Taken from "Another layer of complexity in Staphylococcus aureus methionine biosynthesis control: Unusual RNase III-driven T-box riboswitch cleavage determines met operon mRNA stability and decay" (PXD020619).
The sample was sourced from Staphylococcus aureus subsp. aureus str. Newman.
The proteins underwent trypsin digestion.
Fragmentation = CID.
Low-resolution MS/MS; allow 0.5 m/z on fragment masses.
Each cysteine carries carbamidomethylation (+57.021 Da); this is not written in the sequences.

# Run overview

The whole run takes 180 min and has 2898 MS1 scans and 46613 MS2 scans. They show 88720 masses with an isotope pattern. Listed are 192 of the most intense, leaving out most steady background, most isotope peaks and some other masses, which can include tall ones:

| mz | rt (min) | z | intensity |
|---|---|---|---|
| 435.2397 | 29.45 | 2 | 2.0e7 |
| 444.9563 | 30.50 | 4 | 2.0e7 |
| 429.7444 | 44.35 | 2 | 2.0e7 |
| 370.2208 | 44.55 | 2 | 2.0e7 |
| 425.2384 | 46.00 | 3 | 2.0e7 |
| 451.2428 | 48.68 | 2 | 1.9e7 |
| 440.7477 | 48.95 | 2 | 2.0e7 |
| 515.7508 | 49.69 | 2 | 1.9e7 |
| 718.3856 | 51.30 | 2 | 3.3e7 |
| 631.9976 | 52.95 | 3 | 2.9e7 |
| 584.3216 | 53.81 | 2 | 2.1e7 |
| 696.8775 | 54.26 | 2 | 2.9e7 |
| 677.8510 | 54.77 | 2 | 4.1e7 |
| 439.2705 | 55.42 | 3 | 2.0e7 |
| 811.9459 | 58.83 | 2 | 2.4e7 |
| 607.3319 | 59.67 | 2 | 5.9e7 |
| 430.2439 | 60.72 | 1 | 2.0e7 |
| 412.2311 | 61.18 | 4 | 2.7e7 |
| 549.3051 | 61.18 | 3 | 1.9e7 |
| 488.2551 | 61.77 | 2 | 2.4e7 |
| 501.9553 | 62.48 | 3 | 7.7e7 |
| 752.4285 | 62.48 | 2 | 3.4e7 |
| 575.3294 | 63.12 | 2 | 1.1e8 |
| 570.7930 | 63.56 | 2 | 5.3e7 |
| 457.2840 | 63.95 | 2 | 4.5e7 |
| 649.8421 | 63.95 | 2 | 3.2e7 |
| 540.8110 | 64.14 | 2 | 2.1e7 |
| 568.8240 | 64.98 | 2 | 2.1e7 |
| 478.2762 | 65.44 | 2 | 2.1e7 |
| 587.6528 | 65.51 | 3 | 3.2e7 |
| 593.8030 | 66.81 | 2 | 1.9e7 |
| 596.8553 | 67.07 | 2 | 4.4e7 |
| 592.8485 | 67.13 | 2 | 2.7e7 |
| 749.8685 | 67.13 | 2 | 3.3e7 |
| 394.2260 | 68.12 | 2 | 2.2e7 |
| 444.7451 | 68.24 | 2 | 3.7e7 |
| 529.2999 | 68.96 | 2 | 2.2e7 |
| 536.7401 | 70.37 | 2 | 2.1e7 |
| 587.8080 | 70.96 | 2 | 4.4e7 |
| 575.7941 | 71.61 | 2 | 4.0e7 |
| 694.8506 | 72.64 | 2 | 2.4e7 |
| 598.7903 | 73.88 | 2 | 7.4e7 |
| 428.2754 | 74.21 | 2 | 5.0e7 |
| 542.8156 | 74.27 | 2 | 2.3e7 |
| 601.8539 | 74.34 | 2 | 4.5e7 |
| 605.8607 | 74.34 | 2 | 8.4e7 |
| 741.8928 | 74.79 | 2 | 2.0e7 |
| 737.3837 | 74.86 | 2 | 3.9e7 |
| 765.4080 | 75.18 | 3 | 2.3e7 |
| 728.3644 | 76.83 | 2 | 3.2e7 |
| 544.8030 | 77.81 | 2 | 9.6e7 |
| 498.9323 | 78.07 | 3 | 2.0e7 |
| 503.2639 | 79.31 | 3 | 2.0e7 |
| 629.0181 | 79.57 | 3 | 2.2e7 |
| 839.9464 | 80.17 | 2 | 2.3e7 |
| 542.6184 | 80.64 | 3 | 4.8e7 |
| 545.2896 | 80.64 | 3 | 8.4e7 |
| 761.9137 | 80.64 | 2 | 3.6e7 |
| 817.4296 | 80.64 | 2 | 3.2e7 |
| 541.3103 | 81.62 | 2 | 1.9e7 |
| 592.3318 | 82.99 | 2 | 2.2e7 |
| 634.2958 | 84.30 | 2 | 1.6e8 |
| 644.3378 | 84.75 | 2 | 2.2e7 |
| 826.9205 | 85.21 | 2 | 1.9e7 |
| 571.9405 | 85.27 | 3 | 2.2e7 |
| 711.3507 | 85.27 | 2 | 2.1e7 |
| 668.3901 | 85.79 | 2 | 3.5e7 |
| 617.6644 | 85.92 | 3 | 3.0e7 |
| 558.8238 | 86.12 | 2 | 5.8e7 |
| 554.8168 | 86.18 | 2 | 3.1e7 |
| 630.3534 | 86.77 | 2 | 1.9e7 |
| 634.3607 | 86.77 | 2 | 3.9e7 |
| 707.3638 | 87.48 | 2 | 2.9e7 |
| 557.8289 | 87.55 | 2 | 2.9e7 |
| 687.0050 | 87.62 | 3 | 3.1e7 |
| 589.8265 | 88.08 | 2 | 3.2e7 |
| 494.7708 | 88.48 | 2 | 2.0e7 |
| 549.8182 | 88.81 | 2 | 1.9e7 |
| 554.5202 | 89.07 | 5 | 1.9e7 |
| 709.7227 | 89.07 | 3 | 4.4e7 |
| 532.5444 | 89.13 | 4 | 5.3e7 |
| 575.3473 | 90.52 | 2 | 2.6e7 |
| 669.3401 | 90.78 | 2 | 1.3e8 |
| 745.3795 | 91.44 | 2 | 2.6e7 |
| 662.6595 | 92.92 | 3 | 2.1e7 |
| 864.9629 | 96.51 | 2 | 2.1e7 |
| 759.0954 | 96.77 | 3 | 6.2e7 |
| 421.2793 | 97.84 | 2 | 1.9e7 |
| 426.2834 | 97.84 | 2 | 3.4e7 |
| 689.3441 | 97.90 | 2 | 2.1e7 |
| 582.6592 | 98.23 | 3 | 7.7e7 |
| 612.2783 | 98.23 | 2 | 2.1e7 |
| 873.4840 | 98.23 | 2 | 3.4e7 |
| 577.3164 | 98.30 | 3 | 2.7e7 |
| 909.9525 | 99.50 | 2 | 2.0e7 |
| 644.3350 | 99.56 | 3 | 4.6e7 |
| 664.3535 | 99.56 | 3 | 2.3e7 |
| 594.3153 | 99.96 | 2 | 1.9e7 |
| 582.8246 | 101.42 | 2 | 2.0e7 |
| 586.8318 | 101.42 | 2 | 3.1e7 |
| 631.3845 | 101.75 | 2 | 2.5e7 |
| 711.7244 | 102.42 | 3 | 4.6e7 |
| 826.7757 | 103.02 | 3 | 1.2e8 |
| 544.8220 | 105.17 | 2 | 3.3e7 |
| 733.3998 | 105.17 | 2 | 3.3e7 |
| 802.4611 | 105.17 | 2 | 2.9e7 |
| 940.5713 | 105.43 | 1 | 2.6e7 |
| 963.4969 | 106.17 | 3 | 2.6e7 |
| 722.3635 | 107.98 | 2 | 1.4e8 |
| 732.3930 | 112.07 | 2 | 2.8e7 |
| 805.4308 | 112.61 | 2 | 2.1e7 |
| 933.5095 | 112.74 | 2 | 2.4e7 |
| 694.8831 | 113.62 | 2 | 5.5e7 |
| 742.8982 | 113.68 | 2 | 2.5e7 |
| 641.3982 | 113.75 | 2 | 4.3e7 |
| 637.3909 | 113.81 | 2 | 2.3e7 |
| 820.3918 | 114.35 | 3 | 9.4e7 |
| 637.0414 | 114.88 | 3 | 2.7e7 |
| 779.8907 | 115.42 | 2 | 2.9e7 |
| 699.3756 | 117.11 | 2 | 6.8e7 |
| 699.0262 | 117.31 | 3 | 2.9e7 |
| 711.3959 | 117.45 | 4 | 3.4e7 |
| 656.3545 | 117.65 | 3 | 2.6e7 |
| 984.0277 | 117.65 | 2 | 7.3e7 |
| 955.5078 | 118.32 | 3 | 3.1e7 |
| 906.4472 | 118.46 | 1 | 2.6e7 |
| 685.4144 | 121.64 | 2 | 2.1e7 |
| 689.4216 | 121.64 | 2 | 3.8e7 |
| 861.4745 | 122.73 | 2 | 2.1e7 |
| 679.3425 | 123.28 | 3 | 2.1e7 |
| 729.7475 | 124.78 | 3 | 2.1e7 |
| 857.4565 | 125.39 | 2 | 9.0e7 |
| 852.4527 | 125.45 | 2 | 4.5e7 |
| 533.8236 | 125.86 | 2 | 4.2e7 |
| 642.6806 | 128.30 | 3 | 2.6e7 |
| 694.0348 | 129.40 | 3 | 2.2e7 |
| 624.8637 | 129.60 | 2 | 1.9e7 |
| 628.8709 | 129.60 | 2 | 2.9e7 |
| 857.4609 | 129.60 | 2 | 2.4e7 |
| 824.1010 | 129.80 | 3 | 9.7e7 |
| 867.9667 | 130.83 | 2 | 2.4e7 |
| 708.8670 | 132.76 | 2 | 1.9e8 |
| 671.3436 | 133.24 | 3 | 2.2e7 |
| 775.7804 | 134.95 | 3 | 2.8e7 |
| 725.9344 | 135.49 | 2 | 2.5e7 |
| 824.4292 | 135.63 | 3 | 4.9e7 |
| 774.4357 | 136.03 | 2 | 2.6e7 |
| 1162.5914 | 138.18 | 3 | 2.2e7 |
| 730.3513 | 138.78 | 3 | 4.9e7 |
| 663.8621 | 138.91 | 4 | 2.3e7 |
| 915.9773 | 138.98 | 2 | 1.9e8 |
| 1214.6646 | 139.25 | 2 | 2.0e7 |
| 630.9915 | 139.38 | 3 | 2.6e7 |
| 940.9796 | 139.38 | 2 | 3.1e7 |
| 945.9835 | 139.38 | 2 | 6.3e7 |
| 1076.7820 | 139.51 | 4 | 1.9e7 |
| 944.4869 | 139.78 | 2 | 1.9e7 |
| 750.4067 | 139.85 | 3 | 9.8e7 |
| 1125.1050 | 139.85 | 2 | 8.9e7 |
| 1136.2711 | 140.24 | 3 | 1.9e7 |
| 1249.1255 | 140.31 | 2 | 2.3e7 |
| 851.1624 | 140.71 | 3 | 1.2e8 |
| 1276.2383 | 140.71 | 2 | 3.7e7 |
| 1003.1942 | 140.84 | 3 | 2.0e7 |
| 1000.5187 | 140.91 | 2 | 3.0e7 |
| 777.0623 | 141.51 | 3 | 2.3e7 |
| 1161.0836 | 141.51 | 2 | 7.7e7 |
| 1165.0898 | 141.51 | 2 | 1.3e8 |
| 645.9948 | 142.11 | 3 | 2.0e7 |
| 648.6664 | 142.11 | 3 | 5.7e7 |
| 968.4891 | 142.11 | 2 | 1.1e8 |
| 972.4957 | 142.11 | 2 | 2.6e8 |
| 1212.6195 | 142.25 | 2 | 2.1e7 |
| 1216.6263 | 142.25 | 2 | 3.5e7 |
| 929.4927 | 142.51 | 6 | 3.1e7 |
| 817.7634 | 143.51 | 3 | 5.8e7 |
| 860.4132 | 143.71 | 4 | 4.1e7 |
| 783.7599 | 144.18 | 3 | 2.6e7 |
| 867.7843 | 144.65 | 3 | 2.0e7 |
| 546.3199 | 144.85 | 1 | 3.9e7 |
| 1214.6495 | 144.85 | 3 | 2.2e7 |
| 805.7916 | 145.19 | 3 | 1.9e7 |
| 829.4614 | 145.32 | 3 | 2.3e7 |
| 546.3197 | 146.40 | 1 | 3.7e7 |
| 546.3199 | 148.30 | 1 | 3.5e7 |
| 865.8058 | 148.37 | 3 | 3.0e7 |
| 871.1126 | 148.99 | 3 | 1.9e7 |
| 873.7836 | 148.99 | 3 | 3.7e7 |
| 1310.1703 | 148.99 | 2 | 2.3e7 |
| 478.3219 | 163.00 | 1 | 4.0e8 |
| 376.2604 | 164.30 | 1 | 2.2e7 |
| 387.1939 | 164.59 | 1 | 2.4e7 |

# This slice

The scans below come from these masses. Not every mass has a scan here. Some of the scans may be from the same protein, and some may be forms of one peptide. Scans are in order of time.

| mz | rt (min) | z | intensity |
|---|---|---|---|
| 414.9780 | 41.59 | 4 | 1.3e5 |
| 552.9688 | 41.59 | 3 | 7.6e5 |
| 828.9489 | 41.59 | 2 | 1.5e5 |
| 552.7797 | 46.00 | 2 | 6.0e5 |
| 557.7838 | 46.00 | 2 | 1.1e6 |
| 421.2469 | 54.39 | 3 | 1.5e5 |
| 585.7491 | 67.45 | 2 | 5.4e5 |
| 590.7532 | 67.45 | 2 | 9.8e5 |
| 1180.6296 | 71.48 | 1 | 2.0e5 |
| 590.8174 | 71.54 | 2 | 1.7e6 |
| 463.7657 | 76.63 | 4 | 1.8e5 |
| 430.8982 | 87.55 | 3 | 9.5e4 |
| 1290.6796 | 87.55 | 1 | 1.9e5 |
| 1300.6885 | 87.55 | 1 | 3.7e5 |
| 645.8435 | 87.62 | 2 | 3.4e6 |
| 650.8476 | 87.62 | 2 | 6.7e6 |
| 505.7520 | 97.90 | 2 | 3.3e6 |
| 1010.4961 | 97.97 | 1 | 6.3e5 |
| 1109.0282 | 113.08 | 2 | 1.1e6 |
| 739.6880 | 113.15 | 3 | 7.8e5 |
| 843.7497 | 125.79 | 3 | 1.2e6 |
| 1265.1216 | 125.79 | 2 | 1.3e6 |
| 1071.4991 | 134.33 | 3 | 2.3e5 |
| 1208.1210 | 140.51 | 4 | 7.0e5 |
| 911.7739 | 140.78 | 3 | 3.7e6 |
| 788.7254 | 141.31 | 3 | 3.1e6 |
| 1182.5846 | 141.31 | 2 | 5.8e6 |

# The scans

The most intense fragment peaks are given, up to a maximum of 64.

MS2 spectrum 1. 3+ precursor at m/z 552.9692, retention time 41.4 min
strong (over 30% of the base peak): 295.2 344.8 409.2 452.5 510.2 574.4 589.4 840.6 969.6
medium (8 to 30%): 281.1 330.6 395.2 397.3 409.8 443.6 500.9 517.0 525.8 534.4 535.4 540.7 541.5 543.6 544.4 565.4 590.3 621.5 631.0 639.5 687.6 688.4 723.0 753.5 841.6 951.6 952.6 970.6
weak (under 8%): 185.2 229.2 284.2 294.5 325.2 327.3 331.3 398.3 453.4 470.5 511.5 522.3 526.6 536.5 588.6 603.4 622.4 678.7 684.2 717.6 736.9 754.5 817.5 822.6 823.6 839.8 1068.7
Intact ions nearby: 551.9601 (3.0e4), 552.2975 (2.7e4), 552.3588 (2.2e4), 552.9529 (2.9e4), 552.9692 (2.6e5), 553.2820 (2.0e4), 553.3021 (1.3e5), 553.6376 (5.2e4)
Top hit: GR[+10.0083]VEHVESNEILVR[+10.0083] (prob. 99%)
Annotation: 185.2 (y1) | 284.2 (y2) | 397.3 (y3) | 639.5 (y5) | 753.5 (y6) | 840.6 (y7) | 969.6 (y8) | 1068.7 (y9) | 603.4 (y10 2+) | 717.6 (y12 2+) | 589.4 (b5) | 344.8 (b6 2+) | 817.5 (b7) | 409.2 (b7 2+) | 574.4 (b10 2+) | 631.0 (b11 2+) | 687.6 (b12 2+) | 736.9 (b13 2+) | 621.5 (y5-H2O) | 822.6 (y7-H2O) | 952.6 (y8-NH3) | 500.9 (b9-H2O 2+) | 565.4 (b10-H2O 2+) | 295.2 (a3 or b5 2+) | 510.2 (b9 2+ or y4) | 398.3 (y3 iso1) | 590.3 (b5 iso1) | 754.5 (y6 iso1) | 841.6 (y7 iso1) | 970.6 (y8 iso1)

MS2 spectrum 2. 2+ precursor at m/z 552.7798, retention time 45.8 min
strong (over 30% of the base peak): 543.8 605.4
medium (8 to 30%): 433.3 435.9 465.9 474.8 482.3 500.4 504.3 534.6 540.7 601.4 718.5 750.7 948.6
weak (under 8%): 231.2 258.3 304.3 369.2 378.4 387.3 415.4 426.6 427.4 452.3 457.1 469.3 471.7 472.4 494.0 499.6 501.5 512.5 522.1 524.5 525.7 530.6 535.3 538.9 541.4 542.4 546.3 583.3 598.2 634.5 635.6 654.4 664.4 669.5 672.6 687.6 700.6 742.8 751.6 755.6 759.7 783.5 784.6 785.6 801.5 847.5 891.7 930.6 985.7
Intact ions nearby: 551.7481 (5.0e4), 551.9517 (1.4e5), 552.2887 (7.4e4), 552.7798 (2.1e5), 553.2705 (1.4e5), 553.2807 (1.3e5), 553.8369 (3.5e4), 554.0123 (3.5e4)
Top hit: GVTELTAEER (prob. 99%)
Annotation: 304.3 (y2) | 433.3 (y3) | 504.3 (y4) | 605.4 (y5) | 718.5 (y6) | 847.5 (y7) | 948.6 (y8) | 474.8 (y8 2+) | 258.3 (b3) | 387.3 (b4) | 500.4 (b5) | 601.4 (b6) | 801.5 (b8) | 465.9 (y8-H2O 2+) | 369.2 (b4-H2O) | 482.3 (b5-H2O) | 583.3 (b6-H2O) | 654.4 (b7-H2O) | 783.5 (b8-H2O) | 472.4 (a5) | 543.8 (precursor-H2O 2+) | 501.5 (b5 iso1)

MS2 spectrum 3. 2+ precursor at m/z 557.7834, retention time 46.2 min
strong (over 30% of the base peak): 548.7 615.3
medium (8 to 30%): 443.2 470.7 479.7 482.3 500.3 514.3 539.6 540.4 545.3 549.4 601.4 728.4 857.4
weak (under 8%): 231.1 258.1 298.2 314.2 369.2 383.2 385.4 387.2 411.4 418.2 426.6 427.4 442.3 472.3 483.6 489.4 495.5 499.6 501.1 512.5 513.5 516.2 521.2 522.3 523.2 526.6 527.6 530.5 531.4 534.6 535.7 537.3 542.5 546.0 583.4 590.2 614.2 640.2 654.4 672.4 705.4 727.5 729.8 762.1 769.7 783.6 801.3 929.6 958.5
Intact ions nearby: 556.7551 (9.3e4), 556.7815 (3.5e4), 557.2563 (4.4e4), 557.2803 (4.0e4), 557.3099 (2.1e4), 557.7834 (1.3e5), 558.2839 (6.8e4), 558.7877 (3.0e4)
Against scan 2, the neutral mass is about 10.01 Da heavier. Shared peaks include scan 2's b3, b4, b5 and b6. Moved by the same mass: that scan's y2 to 314.2, y3 to 443.2, y4 to 514.3, y5 to 615.3, y6 to 728.4.
Top hit: GVTELTAEER[+10.0083] (prob. 99%)
Annotation: 314.2 (y2) | 443.2 (y3) | 514.3 (y4) | 615.3 (y5) | 728.4 (y6) | 857.4 (y7) | 958.5 (y8) | 479.7 (y8 2+) | 258.1 (b3) | 387.2 (b4) | 500.3 (b5) | 601.4 (b6) | 672.4 (b7) | 369.2 (b4-H2O) | 482.3 (b5-H2O) | 583.4 (b6-H2O) | 654.4 (b7-H2O) | 472.3 (a5) | 548.7 (precursor-H2O 2+) | 501.1 (b5 iso1)

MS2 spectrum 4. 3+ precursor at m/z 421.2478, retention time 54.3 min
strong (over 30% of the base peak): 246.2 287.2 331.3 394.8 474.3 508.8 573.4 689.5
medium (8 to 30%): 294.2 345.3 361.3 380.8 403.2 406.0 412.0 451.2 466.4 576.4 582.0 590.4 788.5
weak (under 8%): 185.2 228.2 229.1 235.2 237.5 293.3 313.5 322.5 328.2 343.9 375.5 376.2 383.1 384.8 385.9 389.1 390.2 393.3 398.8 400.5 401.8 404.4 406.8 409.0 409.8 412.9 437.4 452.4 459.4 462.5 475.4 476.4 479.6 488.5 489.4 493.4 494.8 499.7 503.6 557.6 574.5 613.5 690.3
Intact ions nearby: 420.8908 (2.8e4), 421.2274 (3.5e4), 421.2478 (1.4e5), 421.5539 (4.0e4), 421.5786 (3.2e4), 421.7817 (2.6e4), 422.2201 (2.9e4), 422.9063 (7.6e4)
Top hit: VPHGAGGIVLDVK (prob. 99%)
Annotation: 246.2 (y2) | 361.3 (y3) | 474.3 (y4) | 573.4 (y5) | 287.2 (y5 2+) | 343.9 (y6 2+) | 582.0 (y12 2+) | 576.4 (b7) | 689.5 (b8) | 345.3 (b8 2+) | 788.5 (b9) | 394.8 (b9 2+) | 451.2 (b10 2+) | 508.8 (b11 2+) | 475.4 (y4 iso1) | 574.5 (y5 iso1) | 690.3 (b8 iso1)

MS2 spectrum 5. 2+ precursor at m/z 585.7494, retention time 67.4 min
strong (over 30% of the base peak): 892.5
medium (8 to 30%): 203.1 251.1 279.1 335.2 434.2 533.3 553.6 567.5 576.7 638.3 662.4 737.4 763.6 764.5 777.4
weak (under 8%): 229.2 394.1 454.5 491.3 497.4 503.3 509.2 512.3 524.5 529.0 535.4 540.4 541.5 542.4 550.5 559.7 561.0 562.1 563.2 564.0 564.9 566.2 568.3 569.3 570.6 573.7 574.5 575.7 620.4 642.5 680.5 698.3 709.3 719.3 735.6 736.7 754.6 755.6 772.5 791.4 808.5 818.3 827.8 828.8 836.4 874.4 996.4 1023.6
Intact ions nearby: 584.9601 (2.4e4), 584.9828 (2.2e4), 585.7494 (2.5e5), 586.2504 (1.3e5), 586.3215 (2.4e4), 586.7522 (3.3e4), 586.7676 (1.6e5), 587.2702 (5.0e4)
Top hit: FMDDEVVCR (prob. 99%)
Annotation: 335.2 (y2) | 434.2 (y3) | 533.3 (y4) | 662.4 (y5) | 777.4 (y6) | 892.5 (y7) | 1023.6 (y8) | 512.3 (y8 2+) | 279.1 (b2) | 394.1 (b3) | 509.2 (b4) | 638.3 (b5) | 737.4 (b6) | 836.4 (b7) | 996.4 (b8) | 874.4 (y7-H2O) | 491.3 (b4-H2O) | 719.3 (b6-H2O) | 818.3 (b7-H2O) | 251.1 (a2) | 576.7 (precursor-H2O 2+)

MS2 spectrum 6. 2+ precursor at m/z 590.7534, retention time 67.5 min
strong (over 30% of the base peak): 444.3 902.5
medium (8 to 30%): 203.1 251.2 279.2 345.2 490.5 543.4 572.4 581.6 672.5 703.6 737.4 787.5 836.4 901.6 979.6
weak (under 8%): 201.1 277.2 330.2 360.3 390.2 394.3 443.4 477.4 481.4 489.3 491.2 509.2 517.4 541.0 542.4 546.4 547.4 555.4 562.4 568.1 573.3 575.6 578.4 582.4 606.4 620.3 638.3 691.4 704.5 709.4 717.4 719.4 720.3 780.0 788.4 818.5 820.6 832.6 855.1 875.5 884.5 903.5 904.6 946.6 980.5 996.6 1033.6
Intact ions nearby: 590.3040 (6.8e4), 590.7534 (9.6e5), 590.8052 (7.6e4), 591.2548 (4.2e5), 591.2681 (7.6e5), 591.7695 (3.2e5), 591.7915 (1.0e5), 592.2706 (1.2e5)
Relative to scan 5, this peptide measures about 10.01 Da heavier. The peaks in common include scan 5's b2, b3, b4, b5, b6, b7 and b8. Moved by the same mass: scan 5's y2 to 345.2, y3 to 444.3, y4 to 543.4, y5 to 672.5, y6 to 787.5.
Top hit: FMDDEVVCR[+10.0083] (prob. 99%)
Annotation: 345.2 (y2) | 444.3 (y3) | 543.4 (y4) | 672.5 (y5) | 787.5 (y6) | 902.5 (y7) | 1033.6 (y8) | 279.2 (b2) | 394.3 (b3) | 509.2 (b4) | 638.3 (b5) | 737.4 (b6) | 836.4 (b7) | 996.6 (b8) | 884.5 (y7-H2O) | 620.3 (b5-H2O) | 719.4 (b6-H2O) | 818.5 (b7-H2O) | 251.2 (a2) | 581.6 (precursor-H2O 2+) | 720.3 (b6-H2O iso1) | 788.4 (y6 iso1) | 903.5 (y7 iso1)

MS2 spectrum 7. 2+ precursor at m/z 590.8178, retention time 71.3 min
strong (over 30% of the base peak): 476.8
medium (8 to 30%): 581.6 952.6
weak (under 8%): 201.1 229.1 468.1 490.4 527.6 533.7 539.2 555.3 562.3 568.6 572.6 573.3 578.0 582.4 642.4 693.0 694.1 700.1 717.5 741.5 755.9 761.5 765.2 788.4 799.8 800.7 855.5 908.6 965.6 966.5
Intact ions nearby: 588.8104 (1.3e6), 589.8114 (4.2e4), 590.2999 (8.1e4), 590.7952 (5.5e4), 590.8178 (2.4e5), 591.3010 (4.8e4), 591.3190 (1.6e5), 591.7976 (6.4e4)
Top hit: DIPNVSESALK[+8.0142] (prob. 99%)
Annotation: 642.4 (y6) | 952.6 (y9) | 476.8 (y9 2+) | 201.1 (a2) | 581.6 (precursor-H2O 2+)

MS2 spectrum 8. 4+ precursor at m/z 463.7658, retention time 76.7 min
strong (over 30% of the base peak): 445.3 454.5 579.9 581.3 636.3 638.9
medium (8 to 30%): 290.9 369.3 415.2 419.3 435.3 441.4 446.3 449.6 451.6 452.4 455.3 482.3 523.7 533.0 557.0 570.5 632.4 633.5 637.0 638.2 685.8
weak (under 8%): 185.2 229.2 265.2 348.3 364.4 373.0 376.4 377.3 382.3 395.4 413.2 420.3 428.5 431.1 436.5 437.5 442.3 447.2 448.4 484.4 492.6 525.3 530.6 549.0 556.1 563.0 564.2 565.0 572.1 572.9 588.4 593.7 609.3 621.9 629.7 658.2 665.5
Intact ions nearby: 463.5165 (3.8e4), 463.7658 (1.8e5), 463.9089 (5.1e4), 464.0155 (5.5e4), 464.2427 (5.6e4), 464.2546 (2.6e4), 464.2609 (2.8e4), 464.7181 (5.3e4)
Top hit: DTSLR[+10.0083]VPHGAGGIVLDVK[+8.0142] (prob. 55%)
Annotation: 369.3 (y3) | 482.3 (y4) | 581.3 (y5) | 636.3 (b13 2+) | 685.8 (b14 2+) | 579.9 (b12 2+ or y17 3+)

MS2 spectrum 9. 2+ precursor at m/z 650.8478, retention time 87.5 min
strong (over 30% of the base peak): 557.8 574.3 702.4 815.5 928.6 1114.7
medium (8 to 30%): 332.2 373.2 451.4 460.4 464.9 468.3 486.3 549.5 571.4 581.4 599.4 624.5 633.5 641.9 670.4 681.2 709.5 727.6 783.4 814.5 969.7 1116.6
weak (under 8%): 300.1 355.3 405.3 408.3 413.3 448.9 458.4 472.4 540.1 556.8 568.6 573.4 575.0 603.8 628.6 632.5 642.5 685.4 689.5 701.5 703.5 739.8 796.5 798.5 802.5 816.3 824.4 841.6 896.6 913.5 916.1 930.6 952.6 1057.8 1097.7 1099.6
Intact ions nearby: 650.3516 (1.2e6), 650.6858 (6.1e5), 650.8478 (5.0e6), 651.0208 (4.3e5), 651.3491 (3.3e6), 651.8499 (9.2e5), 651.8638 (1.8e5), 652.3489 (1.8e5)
Top hit: SVGELLQNQFR[+10.0083] (prob. 99%)
Annotation: 332.2 (y2) | 460.4 (y3) | 574.3 (y4) | 702.4 (y5) | 815.5 (y6) | 408.3 (y6 2+) | 928.6 (y7) | 464.9 (y7 2+) | 1114.7 (y9) | 557.8 (y9 2+) | 373.2 (b4) | 486.3 (b5) | 599.4 (b6) | 727.6 (b7) | 841.6 (b8) | 969.7 (b9) | 1116.6 (b10) | 685.4 (y5-NH3) | 798.5 (y6-NH3) | 1097.7 (y9-NH3) | 355.3 (b4-H2O) | 468.3 (b5-H2O) | 581.4 (b6-H2O) | 709.5 (b7-H2O) | 824.4 (b8-NH3) | 952.6 (b9-NH3) | 1099.6 (b10-NH3) | 641.9 (precursor-H2O 2+) | 703.5 (y5 iso1) | 816.3 (y6 iso1)

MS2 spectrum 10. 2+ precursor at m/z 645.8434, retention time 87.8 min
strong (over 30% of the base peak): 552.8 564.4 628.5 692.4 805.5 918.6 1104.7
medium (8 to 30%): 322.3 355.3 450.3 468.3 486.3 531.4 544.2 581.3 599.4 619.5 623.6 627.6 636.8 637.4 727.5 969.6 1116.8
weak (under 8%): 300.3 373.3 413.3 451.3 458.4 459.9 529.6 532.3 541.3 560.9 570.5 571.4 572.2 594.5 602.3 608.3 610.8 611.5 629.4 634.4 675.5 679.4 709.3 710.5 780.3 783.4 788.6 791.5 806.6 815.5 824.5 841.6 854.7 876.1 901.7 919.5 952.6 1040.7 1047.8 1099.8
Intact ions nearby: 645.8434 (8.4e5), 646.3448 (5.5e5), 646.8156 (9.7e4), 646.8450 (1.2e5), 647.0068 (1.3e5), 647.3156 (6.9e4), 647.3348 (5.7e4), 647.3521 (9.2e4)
Compared with scan 9, this peptide measures about 10.01 Da lighter. Recurring here: scan 9's b4, b5, b6, b7, b8 and b9. Moved by the same mass: that scan's y2 to 322.3, y3 to 450.3, y4 to 564.4, y5 to 692.4, y6 to 805.5.
Top hit: SVGELLQNQFR (prob. 99%)
Annotation: 322.3 (y2) | 450.3 (y3) | 564.4 (y4) | 692.4 (y5) | 805.5 (y6) | 918.6 (y7) | 459.9 (y7 2+) | 1047.8 (y8) | 1104.7 (y9) | 552.8 (y9 2+) | 373.3 (b4) | 486.3 (b5) | 599.4 (b6) | 727.5 (b7) | 841.6 (b8) | 969.6 (b9) | 675.5 (y5-NH3) | 788.6 (y6-NH3) | 355.3 (b4-H2O) | 468.3 (b5-H2O) | 824.5 (b8-NH3) | 952.6 (b9-NH3) | 458.4 (a5) | 636.8 (precursor-H2O 2+) | 451.3 (y3 iso1) | 806.6 (y6 iso1) | 919.5 (y7 iso1)

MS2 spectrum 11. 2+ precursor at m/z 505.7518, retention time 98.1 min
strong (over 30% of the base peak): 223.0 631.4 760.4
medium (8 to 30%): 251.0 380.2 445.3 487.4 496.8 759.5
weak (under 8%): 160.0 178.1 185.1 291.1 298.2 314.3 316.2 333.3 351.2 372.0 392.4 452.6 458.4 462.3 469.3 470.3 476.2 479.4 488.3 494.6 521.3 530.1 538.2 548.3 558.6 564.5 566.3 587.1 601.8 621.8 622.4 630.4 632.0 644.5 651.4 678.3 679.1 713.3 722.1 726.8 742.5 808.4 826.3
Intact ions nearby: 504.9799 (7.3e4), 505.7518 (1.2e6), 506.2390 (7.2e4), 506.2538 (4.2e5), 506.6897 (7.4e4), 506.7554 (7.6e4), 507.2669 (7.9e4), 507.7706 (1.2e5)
Top hit: SYEWFLR[+10.0083] (prob. 99%)
Annotation: 185.1 (y1) | 298.2 (y2) | 445.3 (y3) | 631.4 (y4) | 760.4 (y5) | 251.0 (b2) | 380.2 (b3) | 566.3 (b4) | 713.3 (b5) | 826.3 (b6) | 742.5 (y5-H2O) | 223.0 (a2) | 538.2 (a4) | 496.8 (precursor-H2O 2+)

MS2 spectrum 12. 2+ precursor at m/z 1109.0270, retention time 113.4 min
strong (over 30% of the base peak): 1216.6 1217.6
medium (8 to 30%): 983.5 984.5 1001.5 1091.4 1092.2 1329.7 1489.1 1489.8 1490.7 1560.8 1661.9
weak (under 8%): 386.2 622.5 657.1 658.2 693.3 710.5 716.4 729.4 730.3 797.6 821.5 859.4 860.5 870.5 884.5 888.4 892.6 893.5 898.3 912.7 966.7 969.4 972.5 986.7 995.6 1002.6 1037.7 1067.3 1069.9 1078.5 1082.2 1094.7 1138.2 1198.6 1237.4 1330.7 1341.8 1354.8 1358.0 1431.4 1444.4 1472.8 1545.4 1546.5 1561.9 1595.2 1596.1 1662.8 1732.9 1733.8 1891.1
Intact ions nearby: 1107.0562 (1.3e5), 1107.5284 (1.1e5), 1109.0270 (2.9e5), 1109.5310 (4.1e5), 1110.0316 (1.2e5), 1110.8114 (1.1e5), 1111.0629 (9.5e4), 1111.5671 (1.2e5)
Top hit: QVVSAATACIPFLENDDSNR[+10.0083] (prob. 99%)
Annotation: 386.2 (y3) | 730.3 (y6) | 859.4 (y7) | 972.5 (y8) | 1216.6 (y10) | 1329.7 (y11) | 1489.8 (y12) | 1560.8 (y13) | 1661.9 (y14) | 1732.9 (y15) | 995.6 (y18 2+) | 888.4 (b9) | 1001.5 (b10) | 1198.6 (y10-H2O) | 1472.8 (y12-NH3) | 710.5 (b8-H2O) | 870.5 (b9-H2O) | 983.5 (b10-H2O) | 1341.8 (b13-NH3) | 1002.6 (b10 iso1) | 1217.6 (y10 iso1) | 1330.7 (y11 iso1) | 1490.7 (y12 iso1) | 1561.9 (y13 iso1) | 1662.8 (y14 iso1) | 1733.8 (y15 iso1)

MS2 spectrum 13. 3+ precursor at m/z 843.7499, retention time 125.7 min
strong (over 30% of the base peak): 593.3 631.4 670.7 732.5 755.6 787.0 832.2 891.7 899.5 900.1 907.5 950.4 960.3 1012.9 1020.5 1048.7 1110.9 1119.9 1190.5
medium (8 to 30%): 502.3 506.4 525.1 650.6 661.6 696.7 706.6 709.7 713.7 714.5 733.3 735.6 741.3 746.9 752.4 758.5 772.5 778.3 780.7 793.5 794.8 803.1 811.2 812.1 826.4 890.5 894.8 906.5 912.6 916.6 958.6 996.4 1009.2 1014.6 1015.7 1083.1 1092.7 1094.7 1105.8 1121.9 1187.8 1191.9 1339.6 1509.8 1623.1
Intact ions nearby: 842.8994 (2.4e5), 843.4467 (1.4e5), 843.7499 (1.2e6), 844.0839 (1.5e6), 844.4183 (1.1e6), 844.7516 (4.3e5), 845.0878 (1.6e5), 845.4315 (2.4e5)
Top hit: MCPIETPEGPNIGLINSLSPYAR (prob. 99%)
Annotation: 506.4 (y4) | 593.3 (y5) | 706.6 (y6) | 793.5 (y7) | 907.5 (y8) | 1020.5 (y9) | 709.7 (y13 2+) | 899.5 (y17 2+) | 950.4 (y18 2+) | 1014.6 (y19 2+) | 1119.9 (y21 2+) | 502.3 (b4) | 631.4 (b5) | 732.5 (b6) | 958.6 (b8) | 1339.6 (b12) | 670.7 (b12 2+) | 1509.8 (b14) | 755.6 (b14 2+) | 812.1 (b15 2+) | 912.6 (b17 2+) | 1012.9 (b19 2+) | 661.6 (b12-H2O 2+) | 803.1 (b15-H2O 2+) | 960.3 (b18-H2O 2+) | 890.5 (y8-NH3 or y17-H2O 2+) | 733.3 (b6 iso1)

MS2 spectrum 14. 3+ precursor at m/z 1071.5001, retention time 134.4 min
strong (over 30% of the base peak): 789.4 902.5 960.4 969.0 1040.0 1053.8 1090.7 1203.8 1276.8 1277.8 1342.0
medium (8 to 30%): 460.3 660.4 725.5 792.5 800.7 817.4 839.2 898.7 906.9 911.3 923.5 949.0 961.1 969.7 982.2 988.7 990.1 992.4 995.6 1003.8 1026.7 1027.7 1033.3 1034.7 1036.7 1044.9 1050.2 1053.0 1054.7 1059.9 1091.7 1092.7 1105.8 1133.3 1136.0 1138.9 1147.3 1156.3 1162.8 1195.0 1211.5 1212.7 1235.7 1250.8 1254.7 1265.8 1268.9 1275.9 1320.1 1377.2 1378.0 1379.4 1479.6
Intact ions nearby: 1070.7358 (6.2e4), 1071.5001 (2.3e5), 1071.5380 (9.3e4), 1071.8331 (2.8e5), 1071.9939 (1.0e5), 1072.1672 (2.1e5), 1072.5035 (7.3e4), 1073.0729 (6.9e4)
Top hit: NLGIHVASPVFDGANDDDVWSTIEEAGM[+15.9949]AR[+10.0083] (prob. 99%)
Annotation: 460.3 (y4) | 660.4 (y6) | 789.4 (y7) | 902.5 (y8) | 1003.8 (y9) | 1090.7 (y10) | 1276.8 (y11) | 982.2 (y18 2+) | 1162.8 (y21 2+) | 1211.5 (y22 2+) | 1254.7 (y23 2+) | 792.5 (b8) | 988.7 (b10) | 1250.8 (b12) | 969.0 (b19 2+) | 1105.8 (b21 2+) | 1156.3 (b22 2+) | 1212.7 (b23 2+) | 1342.0 (b25 2+) | 1377.2 (b26 2+) | 1479.6 (b28 2+) | 1147.3 (b22-H2O 2+) | 1203.8 (b23-H2O 2+) | 1091.7 (y10 iso1) | 1277.8 (y11 iso1)

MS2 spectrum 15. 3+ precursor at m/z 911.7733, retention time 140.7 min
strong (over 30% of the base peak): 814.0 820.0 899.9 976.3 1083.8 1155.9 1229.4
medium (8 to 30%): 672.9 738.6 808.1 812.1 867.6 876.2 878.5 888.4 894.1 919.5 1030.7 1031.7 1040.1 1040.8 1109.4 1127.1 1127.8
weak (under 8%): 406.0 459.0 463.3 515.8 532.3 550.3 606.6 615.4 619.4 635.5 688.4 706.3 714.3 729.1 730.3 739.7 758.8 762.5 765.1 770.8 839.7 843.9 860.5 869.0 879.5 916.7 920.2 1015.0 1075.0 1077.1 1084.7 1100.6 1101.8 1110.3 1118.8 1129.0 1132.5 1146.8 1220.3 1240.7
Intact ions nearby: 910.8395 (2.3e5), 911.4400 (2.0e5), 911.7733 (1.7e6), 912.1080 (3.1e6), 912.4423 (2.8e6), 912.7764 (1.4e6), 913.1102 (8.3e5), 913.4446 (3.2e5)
Top hit: EFFGSSQLSQFMDQANPLAELTHK[+8.0142] (prob. 99%)
Annotation: 635.5 (y5) | 916.7 (y8) | 1030.7 (y9) | 1101.8 (y10) | 672.9 (y12 2+) | 738.6 (y13 2+) | 812.1 (y14 2+) | 876.2 (y15 2+) | 919.5 (y16 2+) | 976.3 (y17 2+) | 1040.1 (y18 2+) | 1083.8 (y19 2+) | 1127.1 (y20 2+) | 1155.9 (y21 2+) | 1229.4 (y22 2+) | 820.0 (y22 3+) | 463.3 (b4-H2O) | 550.3 (b5-H2O) | 878.5 (b8-H2O) | 1240.7 (b11-H2O) | 808.1 (b14-H2O 2+)

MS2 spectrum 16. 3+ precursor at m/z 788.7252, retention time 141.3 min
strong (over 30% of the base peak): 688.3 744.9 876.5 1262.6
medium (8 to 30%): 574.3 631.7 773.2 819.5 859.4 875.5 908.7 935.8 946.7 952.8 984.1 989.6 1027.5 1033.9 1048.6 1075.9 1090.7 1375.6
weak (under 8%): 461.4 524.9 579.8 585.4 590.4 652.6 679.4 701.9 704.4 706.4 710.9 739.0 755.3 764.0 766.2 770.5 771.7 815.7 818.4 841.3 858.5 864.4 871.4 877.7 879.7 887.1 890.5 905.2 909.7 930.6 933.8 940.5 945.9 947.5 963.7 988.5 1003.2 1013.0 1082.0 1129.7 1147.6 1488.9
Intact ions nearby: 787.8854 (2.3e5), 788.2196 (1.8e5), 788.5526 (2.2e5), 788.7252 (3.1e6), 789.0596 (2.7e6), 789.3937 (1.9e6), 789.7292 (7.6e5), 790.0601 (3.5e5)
Top hit: ALGFSSDQEIVDLLGDNEYLR[+10.0083] (prob. 99%)
Annotation: 461.4 (y3) | 590.4 (y4) | 704.4 (y5) | 819.5 (y6) | 876.5 (y7) | 989.6 (y8) | 988.5 (y17 2+) | 1048.6 (b10) | 524.9 (b10 2+) | 1147.6 (b11) | 574.3 (b11 2+) | 1262.6 (b12) | 631.7 (b12 2+) | 1375.6 (b13) | 688.3 (b13 2+) | 1488.9 (b14) | 744.9 (b14 2+) | 773.2 (b15 2+) | 952.8 (b18 2+) | 1033.9 (b19 2+) | 858.5 (y7-H2O) | 859.4 (y7-NH3) | 706.4 (y12-H2O 2+) | 679.4 (b13-H2O 2+) | 1090.7 (y19 2+ or b20 2+)

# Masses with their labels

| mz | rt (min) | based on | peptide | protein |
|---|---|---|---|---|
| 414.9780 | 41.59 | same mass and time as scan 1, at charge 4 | GR[+10.0083]VEHVESNEILVR[+10.0083] | rpoB |
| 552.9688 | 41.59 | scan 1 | GR[+10.0083]VEHVESNEILVR[+10.0083] | rpoB |
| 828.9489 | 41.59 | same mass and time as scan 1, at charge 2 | GR[+10.0083]VEHVESNEILVR[+10.0083] | rpoB |
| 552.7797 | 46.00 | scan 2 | GVTELTAEER | rpoB |
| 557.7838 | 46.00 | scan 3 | GVTELTAEER[+10.0083] | rpoB |
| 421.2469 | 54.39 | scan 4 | VPHGAGGIVLDVK | rpoB |
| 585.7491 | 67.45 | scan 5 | FMDDEVVCR | rpoB |
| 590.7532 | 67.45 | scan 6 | FMDDEVVCR[+10.0083] | rpoB |
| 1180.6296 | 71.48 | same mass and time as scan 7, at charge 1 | DIPNVSESALK[+8.0142] | rpoB |
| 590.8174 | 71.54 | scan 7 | DIPNVSESALK[+8.0142] | rpoB |
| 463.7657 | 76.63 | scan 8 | DTSLR[+10.0083]VPHGAGGIVLDVK[+8.0142] (uncertain) | rpoB, if the peptide is right |
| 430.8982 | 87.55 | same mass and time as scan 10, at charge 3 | SVGELLQNQFR | rpoB |
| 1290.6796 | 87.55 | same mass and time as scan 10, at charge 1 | SVGELLQNQFR | rpoB |
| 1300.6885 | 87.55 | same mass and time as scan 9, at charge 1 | SVGELLQNQFR[+10.0083] | rpoB |
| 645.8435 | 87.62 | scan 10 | SVGELLQNQFR | rpoB |
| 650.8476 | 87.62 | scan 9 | SVGELLQNQFR[+10.0083] | rpoB |
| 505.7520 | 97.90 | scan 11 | SYEWFLR[+10.0083] | rpoB |
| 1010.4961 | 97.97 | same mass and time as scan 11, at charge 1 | SYEWFLR[+10.0083] | rpoB |
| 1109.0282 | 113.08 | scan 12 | QVVSAATACIPFLENDDSNR[+10.0083] | rpoB |
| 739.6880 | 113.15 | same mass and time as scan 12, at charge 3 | QVVSAATACIPFLENDDSNR[+10.0083] | rpoB |
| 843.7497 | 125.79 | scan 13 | MCPIETPEGPNIGLINSLSPYAR | a variant or close relative of rpoB |
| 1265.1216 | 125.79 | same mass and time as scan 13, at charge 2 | MCPIETPEGPNIGLINSLSPYAR | a variant or close relative of rpoB |
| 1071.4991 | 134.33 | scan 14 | NLGIHVASPVFDGANDDDVWSTIEEAGM[+15.9949]AR[+10.0083] | rpoB |
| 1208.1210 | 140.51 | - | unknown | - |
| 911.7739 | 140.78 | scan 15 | EFFGSSQLSQFMDQANPLAELTHK[+8.0142] | rpoB |
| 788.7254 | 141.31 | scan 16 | ALGFSSDQEIVDLLGDNEYLR[+10.0083] | rpoB |
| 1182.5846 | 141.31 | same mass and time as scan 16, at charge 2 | ALGFSSDQEIVDLLGDNEYLR[+10.0083] | rpoB |

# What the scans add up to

- Scans 1, 2, 3, 4, 5, 6, 7, 9, 10, 11, 12, 13, 14, 15 and 16: 12 peptides of DNA-directed RNA polymerase subunit beta (rpoB, A6QEJ4) or of its close relatives. Scan 8 may belong here too.